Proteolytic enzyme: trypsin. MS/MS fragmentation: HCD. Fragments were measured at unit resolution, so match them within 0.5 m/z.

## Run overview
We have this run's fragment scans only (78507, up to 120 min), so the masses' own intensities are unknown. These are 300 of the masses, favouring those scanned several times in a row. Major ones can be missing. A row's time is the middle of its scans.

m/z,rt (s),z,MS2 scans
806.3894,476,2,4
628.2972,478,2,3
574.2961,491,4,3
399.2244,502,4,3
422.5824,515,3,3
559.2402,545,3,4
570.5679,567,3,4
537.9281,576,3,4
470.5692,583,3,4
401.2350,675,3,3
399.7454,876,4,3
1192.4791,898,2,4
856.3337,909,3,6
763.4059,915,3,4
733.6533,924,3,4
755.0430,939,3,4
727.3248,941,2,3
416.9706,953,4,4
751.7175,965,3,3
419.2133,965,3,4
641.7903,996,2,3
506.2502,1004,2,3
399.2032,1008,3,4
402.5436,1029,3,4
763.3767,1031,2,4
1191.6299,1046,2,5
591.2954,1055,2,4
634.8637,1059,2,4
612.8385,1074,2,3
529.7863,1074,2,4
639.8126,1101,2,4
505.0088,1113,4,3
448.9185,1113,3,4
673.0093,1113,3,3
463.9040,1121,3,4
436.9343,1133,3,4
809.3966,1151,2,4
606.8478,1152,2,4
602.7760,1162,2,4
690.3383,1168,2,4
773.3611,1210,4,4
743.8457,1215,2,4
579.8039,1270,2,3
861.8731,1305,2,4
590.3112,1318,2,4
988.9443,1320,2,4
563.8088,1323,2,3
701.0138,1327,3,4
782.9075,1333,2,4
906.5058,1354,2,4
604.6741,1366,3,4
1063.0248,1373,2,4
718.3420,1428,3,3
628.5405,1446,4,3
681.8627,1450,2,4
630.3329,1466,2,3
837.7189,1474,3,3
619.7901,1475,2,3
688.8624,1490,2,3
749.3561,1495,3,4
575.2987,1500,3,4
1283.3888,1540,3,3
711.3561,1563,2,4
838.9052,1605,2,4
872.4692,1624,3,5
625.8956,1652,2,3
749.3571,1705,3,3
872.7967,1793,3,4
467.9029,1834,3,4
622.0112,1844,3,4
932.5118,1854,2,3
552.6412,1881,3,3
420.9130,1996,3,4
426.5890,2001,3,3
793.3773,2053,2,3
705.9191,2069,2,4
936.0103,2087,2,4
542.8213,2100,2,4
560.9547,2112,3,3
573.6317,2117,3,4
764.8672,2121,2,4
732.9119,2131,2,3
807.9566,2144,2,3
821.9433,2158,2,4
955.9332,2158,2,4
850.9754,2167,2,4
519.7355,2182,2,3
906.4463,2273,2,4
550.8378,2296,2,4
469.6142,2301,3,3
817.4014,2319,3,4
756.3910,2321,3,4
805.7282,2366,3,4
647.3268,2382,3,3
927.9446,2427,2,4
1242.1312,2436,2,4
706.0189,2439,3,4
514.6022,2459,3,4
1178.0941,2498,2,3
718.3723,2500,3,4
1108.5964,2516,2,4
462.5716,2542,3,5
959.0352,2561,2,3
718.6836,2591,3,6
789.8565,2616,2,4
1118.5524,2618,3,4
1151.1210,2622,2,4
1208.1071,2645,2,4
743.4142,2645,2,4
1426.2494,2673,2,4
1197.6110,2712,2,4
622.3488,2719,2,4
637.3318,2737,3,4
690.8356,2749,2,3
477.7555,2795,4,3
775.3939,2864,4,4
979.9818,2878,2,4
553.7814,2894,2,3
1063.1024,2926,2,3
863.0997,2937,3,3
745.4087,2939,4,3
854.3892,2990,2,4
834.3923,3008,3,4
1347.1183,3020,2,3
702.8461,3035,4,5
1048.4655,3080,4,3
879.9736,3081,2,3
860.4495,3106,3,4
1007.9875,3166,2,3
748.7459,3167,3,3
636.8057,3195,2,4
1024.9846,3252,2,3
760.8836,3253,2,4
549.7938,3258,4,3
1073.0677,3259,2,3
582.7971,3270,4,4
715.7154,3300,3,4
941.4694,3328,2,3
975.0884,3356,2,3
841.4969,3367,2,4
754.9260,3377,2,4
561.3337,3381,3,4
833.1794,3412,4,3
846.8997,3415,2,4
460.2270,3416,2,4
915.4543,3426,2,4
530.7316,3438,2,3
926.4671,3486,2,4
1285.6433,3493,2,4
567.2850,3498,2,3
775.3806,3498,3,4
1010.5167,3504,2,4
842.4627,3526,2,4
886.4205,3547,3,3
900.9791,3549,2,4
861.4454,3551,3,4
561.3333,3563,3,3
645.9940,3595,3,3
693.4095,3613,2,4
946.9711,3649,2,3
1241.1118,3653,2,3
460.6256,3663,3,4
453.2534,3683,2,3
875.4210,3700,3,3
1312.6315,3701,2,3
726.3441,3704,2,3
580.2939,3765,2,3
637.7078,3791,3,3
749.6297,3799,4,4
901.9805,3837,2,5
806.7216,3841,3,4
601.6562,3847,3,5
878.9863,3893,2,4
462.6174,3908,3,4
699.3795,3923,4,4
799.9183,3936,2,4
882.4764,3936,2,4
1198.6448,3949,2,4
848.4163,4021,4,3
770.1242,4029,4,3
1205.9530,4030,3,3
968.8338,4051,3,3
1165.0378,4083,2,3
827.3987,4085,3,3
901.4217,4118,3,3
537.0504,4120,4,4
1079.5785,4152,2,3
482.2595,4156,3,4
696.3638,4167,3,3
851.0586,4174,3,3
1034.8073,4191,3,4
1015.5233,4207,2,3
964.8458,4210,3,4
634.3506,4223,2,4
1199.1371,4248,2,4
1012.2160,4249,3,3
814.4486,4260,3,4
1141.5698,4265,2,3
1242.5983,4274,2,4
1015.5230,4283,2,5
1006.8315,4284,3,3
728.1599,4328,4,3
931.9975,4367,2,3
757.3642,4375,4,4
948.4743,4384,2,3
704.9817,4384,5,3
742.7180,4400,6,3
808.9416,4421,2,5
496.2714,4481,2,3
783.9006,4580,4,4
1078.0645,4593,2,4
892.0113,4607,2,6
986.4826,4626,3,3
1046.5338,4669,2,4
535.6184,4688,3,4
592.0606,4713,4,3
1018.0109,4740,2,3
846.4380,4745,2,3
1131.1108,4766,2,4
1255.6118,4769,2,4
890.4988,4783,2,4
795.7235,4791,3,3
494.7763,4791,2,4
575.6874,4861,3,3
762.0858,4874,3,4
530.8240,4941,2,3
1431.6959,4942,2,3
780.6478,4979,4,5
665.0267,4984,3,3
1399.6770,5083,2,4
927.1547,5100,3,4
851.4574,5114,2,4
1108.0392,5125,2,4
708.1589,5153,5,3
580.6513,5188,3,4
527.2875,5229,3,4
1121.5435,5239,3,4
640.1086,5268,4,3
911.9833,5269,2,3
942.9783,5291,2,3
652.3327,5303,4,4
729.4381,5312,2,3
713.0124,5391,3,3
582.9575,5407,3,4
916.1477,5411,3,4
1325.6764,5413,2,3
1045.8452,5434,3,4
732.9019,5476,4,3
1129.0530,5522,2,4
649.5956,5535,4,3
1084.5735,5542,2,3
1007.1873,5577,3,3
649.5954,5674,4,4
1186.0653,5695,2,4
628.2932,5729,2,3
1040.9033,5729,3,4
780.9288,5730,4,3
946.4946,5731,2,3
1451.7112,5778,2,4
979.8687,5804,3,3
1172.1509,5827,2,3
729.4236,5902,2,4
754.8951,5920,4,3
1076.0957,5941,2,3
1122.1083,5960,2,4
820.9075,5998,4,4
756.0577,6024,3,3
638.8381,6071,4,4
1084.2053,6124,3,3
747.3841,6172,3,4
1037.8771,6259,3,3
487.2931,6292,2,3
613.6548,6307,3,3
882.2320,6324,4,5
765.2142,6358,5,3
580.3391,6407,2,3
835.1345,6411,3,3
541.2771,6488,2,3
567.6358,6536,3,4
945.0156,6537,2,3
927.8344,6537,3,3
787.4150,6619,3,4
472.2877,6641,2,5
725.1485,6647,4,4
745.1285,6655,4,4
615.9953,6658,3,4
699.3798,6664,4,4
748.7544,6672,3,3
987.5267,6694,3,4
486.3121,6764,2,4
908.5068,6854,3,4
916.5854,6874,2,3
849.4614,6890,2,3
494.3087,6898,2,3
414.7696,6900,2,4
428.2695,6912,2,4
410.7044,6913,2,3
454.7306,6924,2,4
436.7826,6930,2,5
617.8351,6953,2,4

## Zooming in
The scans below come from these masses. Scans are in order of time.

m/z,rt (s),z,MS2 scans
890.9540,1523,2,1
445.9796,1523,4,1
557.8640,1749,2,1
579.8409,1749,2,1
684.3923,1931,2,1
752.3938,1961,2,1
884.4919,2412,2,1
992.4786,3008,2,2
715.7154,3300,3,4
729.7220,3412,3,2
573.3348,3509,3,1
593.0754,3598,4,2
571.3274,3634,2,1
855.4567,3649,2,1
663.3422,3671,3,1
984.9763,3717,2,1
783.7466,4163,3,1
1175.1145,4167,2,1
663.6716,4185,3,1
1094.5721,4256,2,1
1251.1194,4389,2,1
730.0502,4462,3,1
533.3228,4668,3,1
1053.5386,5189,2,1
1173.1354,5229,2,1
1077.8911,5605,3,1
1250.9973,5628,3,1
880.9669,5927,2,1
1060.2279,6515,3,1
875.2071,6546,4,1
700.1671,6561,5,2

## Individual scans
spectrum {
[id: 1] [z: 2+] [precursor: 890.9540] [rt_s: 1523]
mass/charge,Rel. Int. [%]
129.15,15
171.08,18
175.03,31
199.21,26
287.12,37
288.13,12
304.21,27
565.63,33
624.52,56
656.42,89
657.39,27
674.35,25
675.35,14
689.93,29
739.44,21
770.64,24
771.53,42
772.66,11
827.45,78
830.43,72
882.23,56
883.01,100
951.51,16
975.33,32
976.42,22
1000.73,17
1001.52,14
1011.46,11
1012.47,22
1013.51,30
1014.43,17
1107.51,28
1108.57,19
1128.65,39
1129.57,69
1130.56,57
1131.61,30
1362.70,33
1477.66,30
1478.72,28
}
Assignment: FRPGTDEGDYQVKLR
Estimated confidence: 90%
Could also be: n/a
Labelled peaks: 175.03 -> y1, 287.12 -> b2-NH3, 288.13 -> y2, 304.21 -> b2, 674.35 -> b6, 675.35 -> b6 iso1, 739.44 -> y13(2+), 882.23 -> precursor-H2O(2+), 975.33 -> b9, 976.42 -> b9 iso1, 1107.51 -> y9, 1108.57 -> y9 iso1, 1477.66 -> y13, 1478.72 -> y13 iso1

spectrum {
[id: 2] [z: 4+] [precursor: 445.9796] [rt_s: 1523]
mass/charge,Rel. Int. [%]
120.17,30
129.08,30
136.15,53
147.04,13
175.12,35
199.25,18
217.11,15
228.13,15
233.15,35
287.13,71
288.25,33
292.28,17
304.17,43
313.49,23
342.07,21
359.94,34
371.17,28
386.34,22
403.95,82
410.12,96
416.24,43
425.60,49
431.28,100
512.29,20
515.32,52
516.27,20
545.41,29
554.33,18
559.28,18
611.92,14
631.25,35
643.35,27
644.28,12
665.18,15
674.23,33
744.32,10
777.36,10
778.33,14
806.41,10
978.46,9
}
The same neutral mass as scan 1, at another charge and at about the same time. Recurring here: scan 1's b2, b6 and y1.
Assignment: FRPGTDEGDYQVKLR
Estimated confidence: 99%
Could also be: n/a
Labelled peaks: 120.17 -> imm F, 136.15 -> imm Y, 175.12 -> y1, 287.13 -> b2-NH3, 304.17 -> b2, 403.95 -> y6(2+), 416.24 -> y3, 515.32 -> y4, 516.27 -> y4 iso1, 545.41 -> y9-H2O(2+) or y14(3+), 554.33 -> y9(2+), 559.28 -> b5, 611.92 -> y10(2+), 643.35 -> y5, 644.28 -> y5 iso1, 674.23 -> b6, 806.41 -> y6, 978.46 -> y8

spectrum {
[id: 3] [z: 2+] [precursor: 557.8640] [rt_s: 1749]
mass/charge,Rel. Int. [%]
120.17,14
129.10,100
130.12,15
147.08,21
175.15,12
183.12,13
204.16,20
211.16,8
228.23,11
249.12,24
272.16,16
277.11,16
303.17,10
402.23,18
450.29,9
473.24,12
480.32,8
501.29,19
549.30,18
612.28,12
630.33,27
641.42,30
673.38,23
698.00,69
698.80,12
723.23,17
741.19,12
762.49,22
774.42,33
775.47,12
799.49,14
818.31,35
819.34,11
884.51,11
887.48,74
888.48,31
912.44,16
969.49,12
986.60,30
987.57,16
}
Assignment: KVLTSLGLGVK
Estimated confidence: 99%
Could also be: n/a
Labelled peaks: 129.10 -> y1-H2O, 147.08 -> y1, 211.16 -> b2-NH3, 228.23 -> b2, 303.17 -> y3, 473.24 -> y5, 501.29 -> a5, 673.38 -> y7, 774.42 -> y8, 775.47 -> y8 iso1, 887.48 -> y9, 888.48 -> y9 iso1, 986.60 -> y10, 987.57 -> y10 iso1

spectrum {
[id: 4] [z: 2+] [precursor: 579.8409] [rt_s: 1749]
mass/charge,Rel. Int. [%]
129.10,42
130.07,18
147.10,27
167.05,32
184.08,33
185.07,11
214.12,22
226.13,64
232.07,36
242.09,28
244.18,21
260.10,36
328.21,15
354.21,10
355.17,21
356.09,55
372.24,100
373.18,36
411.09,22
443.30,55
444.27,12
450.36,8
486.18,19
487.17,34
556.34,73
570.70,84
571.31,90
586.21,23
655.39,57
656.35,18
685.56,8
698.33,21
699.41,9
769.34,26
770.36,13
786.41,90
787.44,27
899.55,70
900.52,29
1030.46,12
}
Assignment: QMIMVLAPKK
Estimated confidence: 98%
Could also be: n/a
Labelled peaks: 129.10 -> y1-H2O, 147.10 -> y1, 232.07 -> a2, 242.09 -> b2-H2O, 260.10 -> b2, 328.21 -> y6(2+), 354.21 -> y3-H2O, 355.17 -> b3-H2O, 356.09 -> b3-NH3, 372.24 -> y3, 443.30 -> y4, 444.27 -> y4 iso1, 450.36 -> y8(2+), 486.18 -> b4-H2O, 487.17 -> b4-NH3, 556.34 -> y5, 571.31 -> precursor-H2O(2+), 586.21 -> b5-NH3, 655.39 -> y6, 656.35 -> y6 iso1, 698.33 -> b6-H2O, 699.41 -> b6-H2O iso1, 769.34 -> b7-H2O, 786.41 -> y7, 787.44 -> b7, 899.55 -> y8, 900.52 -> y8 iso1, 1030.46 -> y9

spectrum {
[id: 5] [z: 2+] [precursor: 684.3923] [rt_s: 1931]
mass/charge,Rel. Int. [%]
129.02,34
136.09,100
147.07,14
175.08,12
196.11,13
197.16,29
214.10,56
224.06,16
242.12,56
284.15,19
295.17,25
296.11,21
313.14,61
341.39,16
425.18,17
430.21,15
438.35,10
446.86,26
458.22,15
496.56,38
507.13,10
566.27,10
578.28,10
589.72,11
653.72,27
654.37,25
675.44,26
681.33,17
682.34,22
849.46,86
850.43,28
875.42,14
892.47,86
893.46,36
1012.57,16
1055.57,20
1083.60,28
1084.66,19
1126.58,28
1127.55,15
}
Assignment: QLAYPINK[Carbamyl]LHK
Estimated confidence: 85%
Could also be: n/a
Labelled peaks: 129.02 -> y1-H2O, 136.09 -> imm Y, 147.07 -> y1, 214.10 -> a2, 224.06 -> b2-H2O, 242.12 -> b2, 284.15 -> y2, 295.17 -> b3-H2O, 313.14 -> b3, 446.86 -> y7(2+), 458.22 -> b4-H2O, 675.44 -> precursor-H2O(2+), 682.34 -> y5, 875.42 -> y7-NH3, 892.47 -> y7, 893.46 -> y7 iso1, 1055.57 -> y8, 1126.58 -> y9, 1127.55 -> y9 iso1

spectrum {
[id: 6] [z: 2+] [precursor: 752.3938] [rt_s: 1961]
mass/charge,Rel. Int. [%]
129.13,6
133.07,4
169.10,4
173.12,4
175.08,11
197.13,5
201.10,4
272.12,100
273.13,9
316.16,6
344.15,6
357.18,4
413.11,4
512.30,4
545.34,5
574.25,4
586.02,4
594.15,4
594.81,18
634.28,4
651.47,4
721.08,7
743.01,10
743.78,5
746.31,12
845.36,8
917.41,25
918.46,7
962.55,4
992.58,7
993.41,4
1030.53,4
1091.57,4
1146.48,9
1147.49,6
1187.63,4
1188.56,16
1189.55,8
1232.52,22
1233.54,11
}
Assignment: SDIPVFVGSSKDPR
Estimated confidence: 99%
Could also be: n/a
Labelled peaks: 175.08 -> y1, 272.12 -> y2, 316.16 -> b3, 413.11 -> b4, 512.30 -> b5, 594.81 -> y11(2+), 651.47 -> y12(2+), 743.01 -> precursor-H2O(2+), 746.31 -> y7, 845.36 -> y8, 992.58 -> y9, 993.41 -> y9 iso1, 1091.57 -> y10, 1188.56 -> y11, 1189.55 -> y11 iso1, 1232.52 -> b12, 1233.54 -> b12 iso1

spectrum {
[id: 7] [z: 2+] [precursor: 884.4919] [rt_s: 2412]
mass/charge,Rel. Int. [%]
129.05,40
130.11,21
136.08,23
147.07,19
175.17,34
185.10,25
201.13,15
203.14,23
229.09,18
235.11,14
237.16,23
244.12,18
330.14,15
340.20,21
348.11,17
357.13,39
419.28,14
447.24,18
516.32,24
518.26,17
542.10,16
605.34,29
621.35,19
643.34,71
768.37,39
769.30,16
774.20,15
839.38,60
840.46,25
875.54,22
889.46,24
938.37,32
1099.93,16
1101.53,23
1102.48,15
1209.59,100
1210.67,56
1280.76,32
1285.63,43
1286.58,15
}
Assignment: [Carbamyl]-GQKMAPPQISAEVLKK
Estimated confidence: 30%
Could also be: GQK[Carbamyl]MAPPQISAEVLKK - 5%
Labelled peaks (best match): 129.05 -> y1-H2O, 147.07 -> y1, 201.13 -> a2, 229.09 -> b2, 340.20 -> b3-NH3, 357.13 -> b3, 542.10 -> b5-NH3, 605.34 -> y11(2+), 774.20 -> y7, 875.54 -> precursor-H2O(2+), 1209.59 -> y11, 1210.67 -> y11 iso1, 1280.76 -> y12

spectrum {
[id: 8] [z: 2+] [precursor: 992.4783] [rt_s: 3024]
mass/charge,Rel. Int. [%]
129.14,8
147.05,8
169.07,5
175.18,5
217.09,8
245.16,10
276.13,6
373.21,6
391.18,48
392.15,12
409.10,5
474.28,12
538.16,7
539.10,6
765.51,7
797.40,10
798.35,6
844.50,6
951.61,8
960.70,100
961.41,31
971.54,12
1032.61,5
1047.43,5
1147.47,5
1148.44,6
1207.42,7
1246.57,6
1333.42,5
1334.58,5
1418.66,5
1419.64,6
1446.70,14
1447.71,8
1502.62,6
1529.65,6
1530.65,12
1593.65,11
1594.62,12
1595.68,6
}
Assignment: FQDEEVQRDVSIM[Oxidation]PFK
Estimated confidence: 70%
Could also be: FQDEEVQRDVSIMPYK - 25%
Labelled peaks (best match): 129.14 -> y1-H2O, 147.05 -> y1, 391.18 -> y3 or b3, 538.16 -> y4, 797.40 -> y13(2+) or b13(2+), 1032.61 -> b8, 1147.47 -> b9, 1246.57 -> b10, 1333.42 -> b11, 1334.58 -> b11 iso1, 1418.66 -> a12, 1446.70 -> b12, 1447.71 -> b12 iso1, 1593.65 -> y13 or b13

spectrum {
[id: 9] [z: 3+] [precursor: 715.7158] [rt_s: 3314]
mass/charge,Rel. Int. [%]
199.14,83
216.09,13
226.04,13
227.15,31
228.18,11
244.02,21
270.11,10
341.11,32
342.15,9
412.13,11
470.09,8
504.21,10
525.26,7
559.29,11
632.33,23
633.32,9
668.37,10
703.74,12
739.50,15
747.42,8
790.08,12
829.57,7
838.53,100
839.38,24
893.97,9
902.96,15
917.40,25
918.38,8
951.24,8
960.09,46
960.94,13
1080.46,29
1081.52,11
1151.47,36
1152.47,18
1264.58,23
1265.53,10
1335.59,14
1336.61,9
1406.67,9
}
Assignment: IINEPTAAALAYGLDKGTGNR
Estimated confidence: 99%
Could also be: n/a
Labelled peaks: 199.14 -> a2, 227.15 -> b2, 341.11 -> b3, 470.09 -> b4, 504.21 -> y5, 525.26 -> b11-NH3(2+), 559.29 -> y17(3+), 632.33 -> y6, 633.32 -> y6 iso1, 668.37 -> b6 or y13(2+), 703.74 -> y14(2+), 739.50 -> y15(2+), 747.42 -> y7, 790.08 -> y16(2+), 829.57 -> y17-H2O(2+), 838.53 -> y17(2+), 893.97 -> y18-H2O(2+), 902.96 -> y18(2+), 917.40 -> y9, 918.38 -> y9 iso1, 960.09 -> y19(2+), 1080.46 -> y10, 1081.52 -> y10 iso1, 1151.47 -> y11, 1152.47 -> y11 iso1, 1264.58 -> y12, 1265.53 -> y12 iso1, 1335.59 -> y13, 1336.61 -> y13 iso1, 1406.67 -> y14

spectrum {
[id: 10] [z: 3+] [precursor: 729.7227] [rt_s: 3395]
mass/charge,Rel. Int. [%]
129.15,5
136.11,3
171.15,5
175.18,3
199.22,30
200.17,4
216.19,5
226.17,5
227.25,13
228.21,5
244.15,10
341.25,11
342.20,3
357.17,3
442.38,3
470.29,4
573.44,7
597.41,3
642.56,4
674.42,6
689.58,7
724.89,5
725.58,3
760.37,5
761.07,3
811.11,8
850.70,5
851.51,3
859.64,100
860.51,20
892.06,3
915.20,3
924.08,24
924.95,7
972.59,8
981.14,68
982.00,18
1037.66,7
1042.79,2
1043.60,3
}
Assignment: none found

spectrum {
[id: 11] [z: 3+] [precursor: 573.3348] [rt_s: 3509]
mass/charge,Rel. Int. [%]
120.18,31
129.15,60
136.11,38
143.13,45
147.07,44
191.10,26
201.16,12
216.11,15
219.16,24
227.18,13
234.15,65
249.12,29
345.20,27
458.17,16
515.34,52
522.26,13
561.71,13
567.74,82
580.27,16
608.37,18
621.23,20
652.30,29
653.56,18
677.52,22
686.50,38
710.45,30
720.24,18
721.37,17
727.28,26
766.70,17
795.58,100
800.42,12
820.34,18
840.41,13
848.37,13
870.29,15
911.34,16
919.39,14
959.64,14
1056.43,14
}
Assignment: KGIIELSRELMTISK
Estimated confidence: 99%
Could also be: n/a
Labelled peaks: 129.15 -> y1-H2O, 147.07 -> y1, 216.11 -> y2-H2O, 234.15 -> y2, 458.17 -> b12(3+), 567.74 -> precursor-H2O(3+), 677.52 -> b12-H2O(2+), 686.50 -> b12(2+), 710.45 -> y12(2+), 795.58 -> y14(2+)

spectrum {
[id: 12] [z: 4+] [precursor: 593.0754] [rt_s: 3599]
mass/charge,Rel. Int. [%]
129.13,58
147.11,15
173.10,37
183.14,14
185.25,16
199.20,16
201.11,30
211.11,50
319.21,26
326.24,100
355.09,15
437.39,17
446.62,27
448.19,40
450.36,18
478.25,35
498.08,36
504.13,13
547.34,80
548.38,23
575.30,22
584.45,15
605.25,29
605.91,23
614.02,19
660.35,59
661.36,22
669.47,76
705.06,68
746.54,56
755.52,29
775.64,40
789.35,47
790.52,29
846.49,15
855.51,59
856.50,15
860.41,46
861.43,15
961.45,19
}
Assignment: LKAFDHRLIDQATAEIVETAK
Estimated confidence: 99%
Could also be: n/a
Labelled peaks: 129.13 -> y1-H2O, 147.11 -> y1, 201.11 -> y2-NH3, 319.21 -> y3, 446.62 -> b11(3+), 448.19 -> y4, 504.13 -> b13(3+), 547.34 -> y5, 548.38 -> y5 iso1, 575.30 -> b5, 605.25 -> b10(2+), 660.35 -> y6, 661.36 -> y6 iso1, 669.47 -> b11(2+), 705.06 -> b12(2+), 746.54 -> b13-H2O(2+), 755.52 -> b13(2+), 789.35 -> y7, 790.52 -> y7 iso1, 846.49 -> b15-H2O(2+), 855.51 -> b15(2+), 860.41 -> y8, 861.43 -> y8 iso1, 961.45 -> y9

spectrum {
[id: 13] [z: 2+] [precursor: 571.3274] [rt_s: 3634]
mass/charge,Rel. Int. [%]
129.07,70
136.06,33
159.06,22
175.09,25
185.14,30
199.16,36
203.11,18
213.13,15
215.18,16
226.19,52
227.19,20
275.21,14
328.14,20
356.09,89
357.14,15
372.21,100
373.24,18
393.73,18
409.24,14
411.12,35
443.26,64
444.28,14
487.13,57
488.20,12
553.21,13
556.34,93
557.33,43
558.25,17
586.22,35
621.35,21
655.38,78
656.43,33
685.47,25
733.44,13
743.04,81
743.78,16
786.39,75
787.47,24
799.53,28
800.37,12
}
Compared with scan 4, this peptide measures about 17.03 Da lighter. Recurring here: that scan's y3, y4, y5, y6 and y7.
Assignment: [Gln->pyro-Glu]-QMIMVLAPKK
Estimated confidence: 99%
Could also be: n/a
Labelled peaks: 129.07 -> y1-H2O, 215.18 -> a2, 275.21 -> y2, 328.14 -> a3, 356.09 -> b3, 357.14 -> b3 iso1, 372.21 -> y3, 373.24 -> y3 iso1, 393.73 -> y7(2+), 443.26 -> y4, 444.28 -> y4 iso1, 487.13 -> b4, 488.20 -> b4 iso1, 556.34 -> y5, 557.33 -> y5 iso1, 586.22 -> b5, 655.38 -> y6, 656.43 -> y6 iso1, 786.39 -> y7, 787.47 -> y7 iso1

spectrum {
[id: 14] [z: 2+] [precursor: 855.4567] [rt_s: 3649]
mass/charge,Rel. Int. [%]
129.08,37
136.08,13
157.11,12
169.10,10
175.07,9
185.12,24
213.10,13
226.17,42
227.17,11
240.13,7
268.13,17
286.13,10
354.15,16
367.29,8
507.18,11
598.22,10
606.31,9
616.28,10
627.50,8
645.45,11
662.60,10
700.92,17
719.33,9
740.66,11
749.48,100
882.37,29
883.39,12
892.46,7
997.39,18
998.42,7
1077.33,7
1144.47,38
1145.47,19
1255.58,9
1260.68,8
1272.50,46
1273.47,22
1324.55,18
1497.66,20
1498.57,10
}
Assignment: LVPKQFDYLVNSMR
Estimated confidence: 99%
Could also be: n/a
Labelled peaks: 136.08 -> imm Y, 157.11 -> y1-H2O, 175.07 -> y1, 185.12 -> a2, 213.10 -> b2, 507.18 -> y4, 606.31 -> y5, 700.92 -> y11(2+), 719.33 -> y6, 749.48 -> y12(2+), 882.37 -> y7, 883.39 -> y7 iso1, 997.39 -> y8, 998.42 -> y8 iso1, 1144.47 -> y9, 1145.47 -> y9 iso1, 1255.58 -> y10-NH3, 1272.50 -> y10, 1273.47 -> y10 iso1, 1497.66 -> y12, 1498.57 -> y12 iso1

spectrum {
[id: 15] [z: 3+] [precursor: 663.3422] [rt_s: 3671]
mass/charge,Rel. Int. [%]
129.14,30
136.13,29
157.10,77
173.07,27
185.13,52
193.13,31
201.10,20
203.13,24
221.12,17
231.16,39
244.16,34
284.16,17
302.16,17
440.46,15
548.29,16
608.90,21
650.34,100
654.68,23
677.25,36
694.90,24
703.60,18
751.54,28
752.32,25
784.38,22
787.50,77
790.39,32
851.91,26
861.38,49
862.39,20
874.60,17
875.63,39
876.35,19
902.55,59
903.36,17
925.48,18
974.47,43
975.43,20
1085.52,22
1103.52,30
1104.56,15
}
Assignment: ALTEANGDIELAIENMRK
Estimated confidence: 99%
Could also be: n/a
Labelled peaks: 129.14 -> y1-H2O, 157.10 -> a2, 185.13 -> b2, 548.29 -> y4, 608.90 -> y10(2+), 677.25 -> y5, 694.90 -> y12(2+), 787.50 -> y14(2+), 790.39 -> y6, 851.91 -> y15(2+), 861.38 -> y7, 862.39 -> y7 iso1, 902.55 -> y16(2+), 974.47 -> y8, 975.43 -> y8 iso1, 1085.52 -> y9-H2O, 1103.52 -> y9, 1104.56 -> y9 iso1

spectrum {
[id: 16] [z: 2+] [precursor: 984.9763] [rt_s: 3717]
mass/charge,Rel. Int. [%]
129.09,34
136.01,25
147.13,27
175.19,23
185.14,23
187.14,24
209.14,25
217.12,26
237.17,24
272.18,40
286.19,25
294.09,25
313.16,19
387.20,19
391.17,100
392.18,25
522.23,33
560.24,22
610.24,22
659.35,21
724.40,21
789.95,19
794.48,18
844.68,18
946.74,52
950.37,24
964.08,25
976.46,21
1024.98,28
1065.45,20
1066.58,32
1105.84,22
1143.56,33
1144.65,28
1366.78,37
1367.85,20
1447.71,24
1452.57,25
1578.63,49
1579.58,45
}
Assignment: FQ[Deamidated]DEEVQRDVSIMPFK
Estimated confidence: 65%
Could also be: FQDEEVQ[Deamidated]RDVSIMPFK - 10%
Labelled peaks (best match): 129.09 -> y1-H2O, 147.13 -> y1, 294.09 -> y2, 391.17 -> y3, 522.23 -> y4, 724.40 -> b12(2+), 1447.71 -> b12, 1578.63 -> b13, 1579.58 -> b13 iso1

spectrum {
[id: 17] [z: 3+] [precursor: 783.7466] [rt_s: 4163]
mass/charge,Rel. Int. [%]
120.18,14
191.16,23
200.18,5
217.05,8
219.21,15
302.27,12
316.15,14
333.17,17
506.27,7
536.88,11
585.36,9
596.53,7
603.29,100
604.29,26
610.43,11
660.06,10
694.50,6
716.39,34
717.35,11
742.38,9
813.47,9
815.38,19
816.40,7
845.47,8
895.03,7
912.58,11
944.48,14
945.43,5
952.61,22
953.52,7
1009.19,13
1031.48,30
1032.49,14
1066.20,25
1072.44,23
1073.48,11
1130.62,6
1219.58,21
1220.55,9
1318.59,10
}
Assignment: AFNLDVQRGAFVSEVLPGSGSAK
Estimated confidence: 99%
Could also be: n/a
Labelled peaks: 120.18 -> imm F, 191.16 -> a2, 200.18 -> y2-H2O, 219.21 -> b2, 302.27 -> y7(2+), 316.15 -> b3-NH3, 333.17 -> b3, 506.27 -> y6, 536.88 -> b10(2+), 585.36 -> y7-H2O, 603.29 -> y7, 604.29 -> y7 iso1, 610.43 -> b11(2+), 660.06 -> b12(2+), 716.39 -> y8, 717.35 -> y8 iso1, 815.38 -> y9, 816.40 -> y9 iso1, 845.47 -> y17(2+), 895.03 -> y18(2+), 944.48 -> y10 or b8, 952.61 -> y19(2+), 1009.19 -> y20(2+), 1031.48 -> y11, 1032.49 -> y11 iso1, 1066.20 -> y21(2+), 1072.44 -> b10, 1073.48 -> b10 iso1, 1130.62 -> y12, 1219.58 -> b11, 1220.55 -> b11 iso1, 1318.59 -> b12

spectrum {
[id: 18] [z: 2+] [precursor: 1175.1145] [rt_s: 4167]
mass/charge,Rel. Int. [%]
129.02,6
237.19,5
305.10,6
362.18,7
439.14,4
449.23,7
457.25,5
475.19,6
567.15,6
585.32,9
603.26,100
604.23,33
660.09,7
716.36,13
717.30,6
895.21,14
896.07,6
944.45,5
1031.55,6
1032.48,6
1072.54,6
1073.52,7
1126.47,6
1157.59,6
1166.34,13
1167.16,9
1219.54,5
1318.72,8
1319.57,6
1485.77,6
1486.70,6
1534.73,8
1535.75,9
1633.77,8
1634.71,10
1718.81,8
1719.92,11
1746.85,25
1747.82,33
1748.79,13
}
The same neutral mass as scan 17, at another charge and at about the same time. Recurring here: scan 17's b10, b11, b12, y7, y8, y11 and y18(2+).
Assignment: AFNLDVQRGAFVSEVLPGSGSAK
Estimated confidence: 99%
Could also be: n/a
Labelled peaks: 129.02 -> y1-H2O, 362.18 -> y4, 449.23 -> y5, 585.32 -> y7-H2O, 603.26 -> y7, 604.23 -> y7 iso1, 716.36 -> y8, 717.30 -> y8 iso1, 895.21 -> y18(2+), 1031.55 -> y11, 1072.54 -> b10, 1166.34 -> precursor-H2O(2+), 1219.54 -> b11, 1318.72 -> b12, 1319.57 -> b12 iso1, 1534.73 -> b14, 1535.75 -> b14 iso1, 1633.77 -> b15, 1634.71 -> b15 iso1, 1718.81 -> a16, 1746.85 -> b16, 1747.82 -> b16 iso1

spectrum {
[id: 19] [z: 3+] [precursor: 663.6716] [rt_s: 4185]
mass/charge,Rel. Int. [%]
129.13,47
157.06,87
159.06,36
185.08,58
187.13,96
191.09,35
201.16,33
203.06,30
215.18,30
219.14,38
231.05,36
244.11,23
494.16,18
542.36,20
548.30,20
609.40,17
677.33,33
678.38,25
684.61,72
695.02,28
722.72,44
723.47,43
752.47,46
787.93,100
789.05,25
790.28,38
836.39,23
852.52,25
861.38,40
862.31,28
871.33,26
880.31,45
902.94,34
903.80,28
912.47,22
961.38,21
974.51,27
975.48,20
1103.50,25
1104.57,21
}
Relative to scan 15, the neutral mass is about 0.99 Da heavier. Recurring here: that scan's y5, y6, y7, y8, y9, y12(2+), y14(2+) and y16(2+).
Assignment: ALTEAN[Deamidated]GDIELAIENMRK
Estimated confidence: 90%
Could also be: n/a
Labelled peaks: 129.13 -> y1-H2O, 157.06 -> a2, 185.08 -> b2, 548.30 -> y4, 677.33 -> y5, 695.02 -> y12(2+), 752.47 -> y13(2+), 787.93 -> y14(2+), 790.28 -> y6, 852.52 -> y15(2+), 861.38 -> y7, 862.31 -> y7 iso1, 902.94 -> y16(2+), 974.51 -> y8, 975.48 -> y8 iso1, 1103.50 -> y9, 1104.57 -> y9 iso1

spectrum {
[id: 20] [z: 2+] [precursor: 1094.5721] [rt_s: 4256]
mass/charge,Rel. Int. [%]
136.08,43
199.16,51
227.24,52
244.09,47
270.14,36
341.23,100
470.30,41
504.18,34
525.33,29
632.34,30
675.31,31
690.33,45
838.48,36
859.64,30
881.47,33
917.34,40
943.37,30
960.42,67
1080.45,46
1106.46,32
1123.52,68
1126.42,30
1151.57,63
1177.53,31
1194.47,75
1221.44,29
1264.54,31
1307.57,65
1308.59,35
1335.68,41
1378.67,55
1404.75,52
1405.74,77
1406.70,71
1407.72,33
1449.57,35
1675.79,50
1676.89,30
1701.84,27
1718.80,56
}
Against scan 9, the neutral mass is about 43.00 Da heavier. Shared peaks include scan 9's b2, b3, b4 and y5. Shifted by that mass: scan 9's y6 to 675.31, y9 to 960.42, y10 to 1123.52, y11 to 1194.47, y12 to 1307.57.
Assignment: IINEPTAAALAYGLDK[Carbamyl]GTGNR
Estimated confidence: 65%
Could also be: n/a
Labelled peaks: 136.08 -> imm Y, 199.16 -> a2, 227.24 -> b2, 341.23 -> b3, 470.30 -> b4, 504.18 -> y5, 675.31 -> y6, 690.33 -> y13(2+), 881.47 -> b9, 960.42 -> y9, 1123.52 -> y10, 1194.47 -> y11, 1307.57 -> y12, 1308.59 -> y12 iso1, 1378.67 -> y13, 1449.57 -> y14, 1701.84 -> y17-NH3, 1718.80 -> y17

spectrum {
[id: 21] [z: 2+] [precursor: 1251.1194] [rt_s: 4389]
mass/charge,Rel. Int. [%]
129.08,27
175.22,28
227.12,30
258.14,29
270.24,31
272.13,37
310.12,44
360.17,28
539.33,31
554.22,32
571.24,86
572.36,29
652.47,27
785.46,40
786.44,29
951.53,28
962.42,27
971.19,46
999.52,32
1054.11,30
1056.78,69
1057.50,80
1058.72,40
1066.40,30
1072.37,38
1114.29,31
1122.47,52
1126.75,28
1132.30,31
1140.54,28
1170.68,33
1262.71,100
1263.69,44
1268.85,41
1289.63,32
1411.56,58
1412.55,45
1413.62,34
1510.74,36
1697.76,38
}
Assignment: unassigned

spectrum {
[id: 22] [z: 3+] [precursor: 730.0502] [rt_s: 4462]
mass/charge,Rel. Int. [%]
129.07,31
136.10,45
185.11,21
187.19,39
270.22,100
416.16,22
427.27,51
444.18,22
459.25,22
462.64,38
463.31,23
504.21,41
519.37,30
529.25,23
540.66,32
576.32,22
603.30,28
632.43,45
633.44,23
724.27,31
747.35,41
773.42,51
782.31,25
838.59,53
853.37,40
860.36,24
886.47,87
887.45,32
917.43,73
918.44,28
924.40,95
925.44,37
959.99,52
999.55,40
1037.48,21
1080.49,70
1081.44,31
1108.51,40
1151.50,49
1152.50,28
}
Assignment: [Carbamyl]-IINEPTAAALAYGLDKGTGNR
Estimated confidence: 35%
Could also be: n/a
Labelled peaks: 129.07 -> a1, 136.10 -> imm Y, 270.22 -> b2, 459.25 -> y9(2+), 504.21 -> y5, 519.37 -> b10(2+), 540.66 -> y10(2+), 576.32 -> y11(2+), 632.43 -> y6, 633.44 -> y6 iso1, 724.27 -> precursor-H2O(3+), 747.35 -> y7, 782.31 -> b7, 838.59 -> y17(2+), 853.37 -> b8, 860.36 -> y8, 917.43 -> y9, 918.44 -> y9 iso1, 924.40 -> b9, 925.44 -> b9 iso1, 959.99 -> y19(2+), 1037.48 -> b10, 1080.49 -> y10, 1081.44 -> y10 iso1, 1108.51 -> b11, 1151.50 -> y11, 1152.50 -> y11 iso1

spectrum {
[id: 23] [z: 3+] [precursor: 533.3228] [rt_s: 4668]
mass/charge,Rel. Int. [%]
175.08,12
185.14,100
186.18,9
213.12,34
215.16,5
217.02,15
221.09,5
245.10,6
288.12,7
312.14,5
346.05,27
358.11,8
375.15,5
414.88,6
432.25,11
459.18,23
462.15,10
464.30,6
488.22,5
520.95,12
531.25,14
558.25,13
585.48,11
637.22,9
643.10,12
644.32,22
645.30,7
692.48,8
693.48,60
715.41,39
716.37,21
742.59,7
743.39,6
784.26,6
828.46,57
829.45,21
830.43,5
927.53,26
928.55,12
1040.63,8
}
Assignment: LVTDELVIALVKER
Estimated confidence: 99%
Could also be: n/a
Labelled peaks: 175.08 -> y1, 185.14 -> a2, 213.12 -> b2, 215.16 -> b4(2+), 358.11 -> y6(2+), 414.88 -> y7(2+), 432.25 -> y3, 464.30 -> y8(2+), 520.95 -> y9(2+), 531.25 -> y4, 558.25 -> b5, 585.48 -> y10(2+), 643.10 -> y11(2+), 644.32 -> y5, 645.30 -> y5 iso1, 693.48 -> y12(2+), 715.41 -> y6, 716.37 -> y6 iso1, 828.46 -> y7, 829.45 -> y7 iso1, 927.53 -> y8, 928.55 -> y8 iso1, 1040.63 -> y9

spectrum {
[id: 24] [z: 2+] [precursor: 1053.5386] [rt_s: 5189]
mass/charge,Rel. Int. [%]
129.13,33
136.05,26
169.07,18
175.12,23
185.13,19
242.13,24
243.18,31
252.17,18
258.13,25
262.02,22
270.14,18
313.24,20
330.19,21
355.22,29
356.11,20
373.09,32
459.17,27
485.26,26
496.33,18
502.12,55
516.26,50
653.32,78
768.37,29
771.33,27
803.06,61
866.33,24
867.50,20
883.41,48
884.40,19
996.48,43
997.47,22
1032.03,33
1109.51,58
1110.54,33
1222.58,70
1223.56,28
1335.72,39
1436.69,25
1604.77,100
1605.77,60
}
Assignment: not identified

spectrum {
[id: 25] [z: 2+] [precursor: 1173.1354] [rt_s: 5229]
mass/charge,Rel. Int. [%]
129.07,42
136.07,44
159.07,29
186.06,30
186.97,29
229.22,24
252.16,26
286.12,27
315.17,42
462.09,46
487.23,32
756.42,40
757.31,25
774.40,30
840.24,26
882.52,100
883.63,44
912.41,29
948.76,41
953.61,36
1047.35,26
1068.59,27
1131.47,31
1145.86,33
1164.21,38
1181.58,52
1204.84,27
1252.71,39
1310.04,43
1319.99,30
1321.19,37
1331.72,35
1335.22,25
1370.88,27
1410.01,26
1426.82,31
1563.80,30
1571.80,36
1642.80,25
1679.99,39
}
Assignment: NAEFLQAYGVAIADGPLKGLAAR
Estimated confidence: 90%
Could also be: n/a
Labelled peaks: 136.07 -> imm Y, 186.06 -> b2, 229.22 -> y2-NH3, 315.17 -> b3, 462.09 -> b4, 487.23 -> y5, 756.42 -> b7-H2O, 774.40 -> b7, 882.52 -> y9, 883.63 -> y9 iso1, 1068.59 -> y11, 1164.21 -> precursor-H2O(2+), 1181.58 -> y12, 1252.71 -> y13, 1571.80 -> y16, 1642.80 -> y17

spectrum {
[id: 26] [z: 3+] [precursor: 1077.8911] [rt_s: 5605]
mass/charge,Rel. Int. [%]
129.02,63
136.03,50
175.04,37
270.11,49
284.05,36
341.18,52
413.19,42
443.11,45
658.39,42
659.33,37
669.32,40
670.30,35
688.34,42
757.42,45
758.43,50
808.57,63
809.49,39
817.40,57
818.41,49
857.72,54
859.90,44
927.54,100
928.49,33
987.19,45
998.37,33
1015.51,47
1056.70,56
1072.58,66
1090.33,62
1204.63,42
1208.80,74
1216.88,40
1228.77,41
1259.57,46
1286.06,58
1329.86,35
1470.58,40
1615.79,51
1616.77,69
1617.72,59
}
Assignment: KMDVTIEPSEEPLFPADELYGIVGANLKR
Estimated confidence: 90%
Could also be: n/a
Labelled peaks: 136.03 -> imm Y, 175.04 -> y1, 658.39 -> y6, 688.34 -> b6, 757.42 -> y7, 808.57 -> y15(2+), 817.40 -> b7, 857.72 -> b15(2+), 927.54 -> y9, 928.49 -> y9 iso1, 987.19 -> y18(2+), 1259.57 -> b11, 1615.79 -> y15, 1616.77 -> b14, 1617.72 -> b14 iso1

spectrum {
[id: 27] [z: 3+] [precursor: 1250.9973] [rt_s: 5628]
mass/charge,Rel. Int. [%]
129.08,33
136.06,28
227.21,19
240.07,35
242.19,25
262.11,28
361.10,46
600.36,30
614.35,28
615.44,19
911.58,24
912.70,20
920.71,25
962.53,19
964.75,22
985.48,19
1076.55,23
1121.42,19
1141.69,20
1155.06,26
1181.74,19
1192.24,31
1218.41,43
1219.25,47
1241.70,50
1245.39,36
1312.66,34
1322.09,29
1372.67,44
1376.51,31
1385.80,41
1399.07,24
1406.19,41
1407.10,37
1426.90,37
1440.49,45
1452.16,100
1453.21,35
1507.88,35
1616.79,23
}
Assignment: unidentified

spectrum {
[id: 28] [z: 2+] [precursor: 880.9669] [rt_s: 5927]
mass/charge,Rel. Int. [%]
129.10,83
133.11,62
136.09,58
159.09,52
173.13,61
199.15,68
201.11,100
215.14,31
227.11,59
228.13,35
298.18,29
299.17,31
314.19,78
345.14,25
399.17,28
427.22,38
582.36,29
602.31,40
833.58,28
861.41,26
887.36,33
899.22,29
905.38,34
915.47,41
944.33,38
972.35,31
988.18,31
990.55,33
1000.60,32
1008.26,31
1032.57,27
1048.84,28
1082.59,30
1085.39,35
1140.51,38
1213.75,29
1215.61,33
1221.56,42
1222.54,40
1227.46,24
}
Assignment: TVLLLNYLQTSHLMD
Estimated confidence: 90%
Could also be: n/a
Labelled peaks: 136.09 -> imm Y, 173.13 -> a2, 201.11 -> b2, 314.19 -> b3, 399.17 -> a4, 427.22 -> b4, 602.31 -> y5, 944.33 -> y8, 1221.56 -> y10, 1222.54 -> y10 iso1

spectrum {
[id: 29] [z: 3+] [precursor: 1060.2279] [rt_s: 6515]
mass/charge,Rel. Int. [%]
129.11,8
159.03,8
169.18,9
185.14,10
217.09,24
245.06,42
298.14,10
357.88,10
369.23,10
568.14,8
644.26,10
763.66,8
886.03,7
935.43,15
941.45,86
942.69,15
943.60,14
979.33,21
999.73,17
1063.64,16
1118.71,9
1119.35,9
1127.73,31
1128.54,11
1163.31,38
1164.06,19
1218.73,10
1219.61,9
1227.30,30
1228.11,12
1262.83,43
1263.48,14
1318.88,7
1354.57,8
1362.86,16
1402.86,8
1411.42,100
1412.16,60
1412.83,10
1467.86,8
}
Assignment: LMIPSLAQAQQLNEDQIQELRDIVAWR
Estimated confidence: 99%
Could also be: n/a
Labelled peaks: 159.03 -> imm W, 217.09 -> a2, 245.06 -> b2, 644.26 -> y5, 886.03 -> y14(2+), 941.45 -> y24(3+), 999.73 -> y16(2+), 1063.64 -> y17(2+), 1118.71 -> y18-H2O(2+), 1127.73 -> y18(2+), 1163.31 -> y19(2+), 1227.30 -> y20(2+), 1262.83 -> y21(2+), 1362.86 -> y23(2+), 1411.42 -> y24(2+), 1467.86 -> y25(2+)

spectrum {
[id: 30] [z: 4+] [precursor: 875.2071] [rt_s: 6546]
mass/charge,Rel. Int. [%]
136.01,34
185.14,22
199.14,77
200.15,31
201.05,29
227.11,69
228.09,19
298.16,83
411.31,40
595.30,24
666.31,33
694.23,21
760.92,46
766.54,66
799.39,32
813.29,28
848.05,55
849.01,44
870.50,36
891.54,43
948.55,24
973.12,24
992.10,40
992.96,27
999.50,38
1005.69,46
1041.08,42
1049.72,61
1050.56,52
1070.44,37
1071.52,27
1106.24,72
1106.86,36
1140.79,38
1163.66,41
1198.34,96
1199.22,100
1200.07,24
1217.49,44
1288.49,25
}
Assignment: RAVNRFM[Oxidation]LLLSTLYSLDAQAFAEATESLHGR with an M+1 precursor
Estimated confidence: 98%
Could also be: n/a
Labelled peaks: 136.01 -> imm Y, 185.14 -> y3(2+), 760.92 -> b20(3+), 766.54 -> b13(2+), 799.39 -> y7, 848.05 -> b14(2+), 870.50 -> y8, 891.54 -> b7 or b15(2+), 999.50 -> y9, 1005.69 -> b17(2+), 1041.08 -> b18(2+), 1070.44 -> y10, 1071.52 -> y10 iso1, 1140.79 -> b20(2+), 1217.49 -> y11, 1288.49 -> y12

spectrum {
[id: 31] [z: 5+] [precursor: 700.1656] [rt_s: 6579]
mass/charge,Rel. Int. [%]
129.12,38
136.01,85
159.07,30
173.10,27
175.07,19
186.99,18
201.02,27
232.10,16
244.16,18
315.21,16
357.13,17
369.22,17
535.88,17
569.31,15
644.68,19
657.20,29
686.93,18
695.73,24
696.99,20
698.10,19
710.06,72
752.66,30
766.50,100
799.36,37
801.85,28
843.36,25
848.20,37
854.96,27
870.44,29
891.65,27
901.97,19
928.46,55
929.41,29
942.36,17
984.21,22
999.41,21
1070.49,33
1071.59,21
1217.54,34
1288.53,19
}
Assignment: RAVNRFM[Oxidation]LLLSTLYSLDAQAFAEATESLHGR
Estimated confidence: 99%
Could also be: n/a
Labelled peaks: 129.12 -> a1, 136.01 -> imm Y, 175.07 -> y1, 232.10 -> y2, 369.22 -> y3, 535.88 -> y10(2+), 569.31 -> y5, 710.06 -> b12(2+), 766.50 -> b13(2+), 799.36 -> y7, 801.85 -> y15(2+), 848.20 -> b14(2+), 870.44 -> y8, 891.65 -> b15(2+), 901.97 -> y17(2+), 999.41 -> y9, 1070.49 -> y10, 1071.59 -> y10 iso1, 1217.54 -> y11, 1288.53 -> y12

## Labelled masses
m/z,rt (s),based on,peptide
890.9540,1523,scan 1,FRPGTDEGDYQVKLR
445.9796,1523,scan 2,FRPGTDEGDYQVKLR
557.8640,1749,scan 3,KVLTSLGLGVK
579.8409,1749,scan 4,QMIMVLAPKK
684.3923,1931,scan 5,QLAYPINK[Carbamyl]LHK
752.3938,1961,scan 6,SDIPVFVGSSKDPR
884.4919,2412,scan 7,[Carbamyl]-GQKMAPPQISAEVLKK (only a guess)
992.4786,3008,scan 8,FQDEEVQRDVSIM[Oxidation]PFK (uncertain)
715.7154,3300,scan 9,IINEPTAAALAYGLDKGTGNR
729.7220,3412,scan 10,unknown
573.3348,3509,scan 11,KGIIELSRELMTISK
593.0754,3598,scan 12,LKAFDHRLIDQATAEIVETAK
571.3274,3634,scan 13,[Gln->pyro-Glu]-QMIMVLAPKK
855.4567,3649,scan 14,LVPKQFDYLVNSMR
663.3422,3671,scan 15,ALTEANGDIELAIENMRK
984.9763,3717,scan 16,FQ[Deamidated]DEEVQRDVSIMPFK (uncertain)
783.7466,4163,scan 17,AFNLDVQRGAFVSEVLPGSGSAK
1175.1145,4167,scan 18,AFNLDVQRGAFVSEVLPGSGSAK
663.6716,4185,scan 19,ALTEAN[Deamidated]GDIELAIENMRK
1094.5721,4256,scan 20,IINEPTAAALAYGLDK[Carbamyl]GTGNR (uncertain)
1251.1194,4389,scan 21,unknown
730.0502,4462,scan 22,[Carbamyl]-IINEPTAAALAYGLDKGTGNR (only a guess)
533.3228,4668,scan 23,LVTDELVIALVKER
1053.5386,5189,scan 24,unknown
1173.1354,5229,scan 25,NAEFLQAYGVAIADGPLKGLAAR
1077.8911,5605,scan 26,KMDVTIEPSEEPLFPADELYGIVGANLKR
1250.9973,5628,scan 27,unknown
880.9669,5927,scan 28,TVLLLNYLQTSHLMD
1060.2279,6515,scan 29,LMIPSLAQAQQLNEDQIQELRDIVAWR
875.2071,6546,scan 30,RAVNRFM[Oxidation]LLLSTLYSLDAQAFAEATESLHGR with an M+1 precursor
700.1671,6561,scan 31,RAVNRFM[Oxidation]LLLSTLYSLDAQAFAEATESLHGR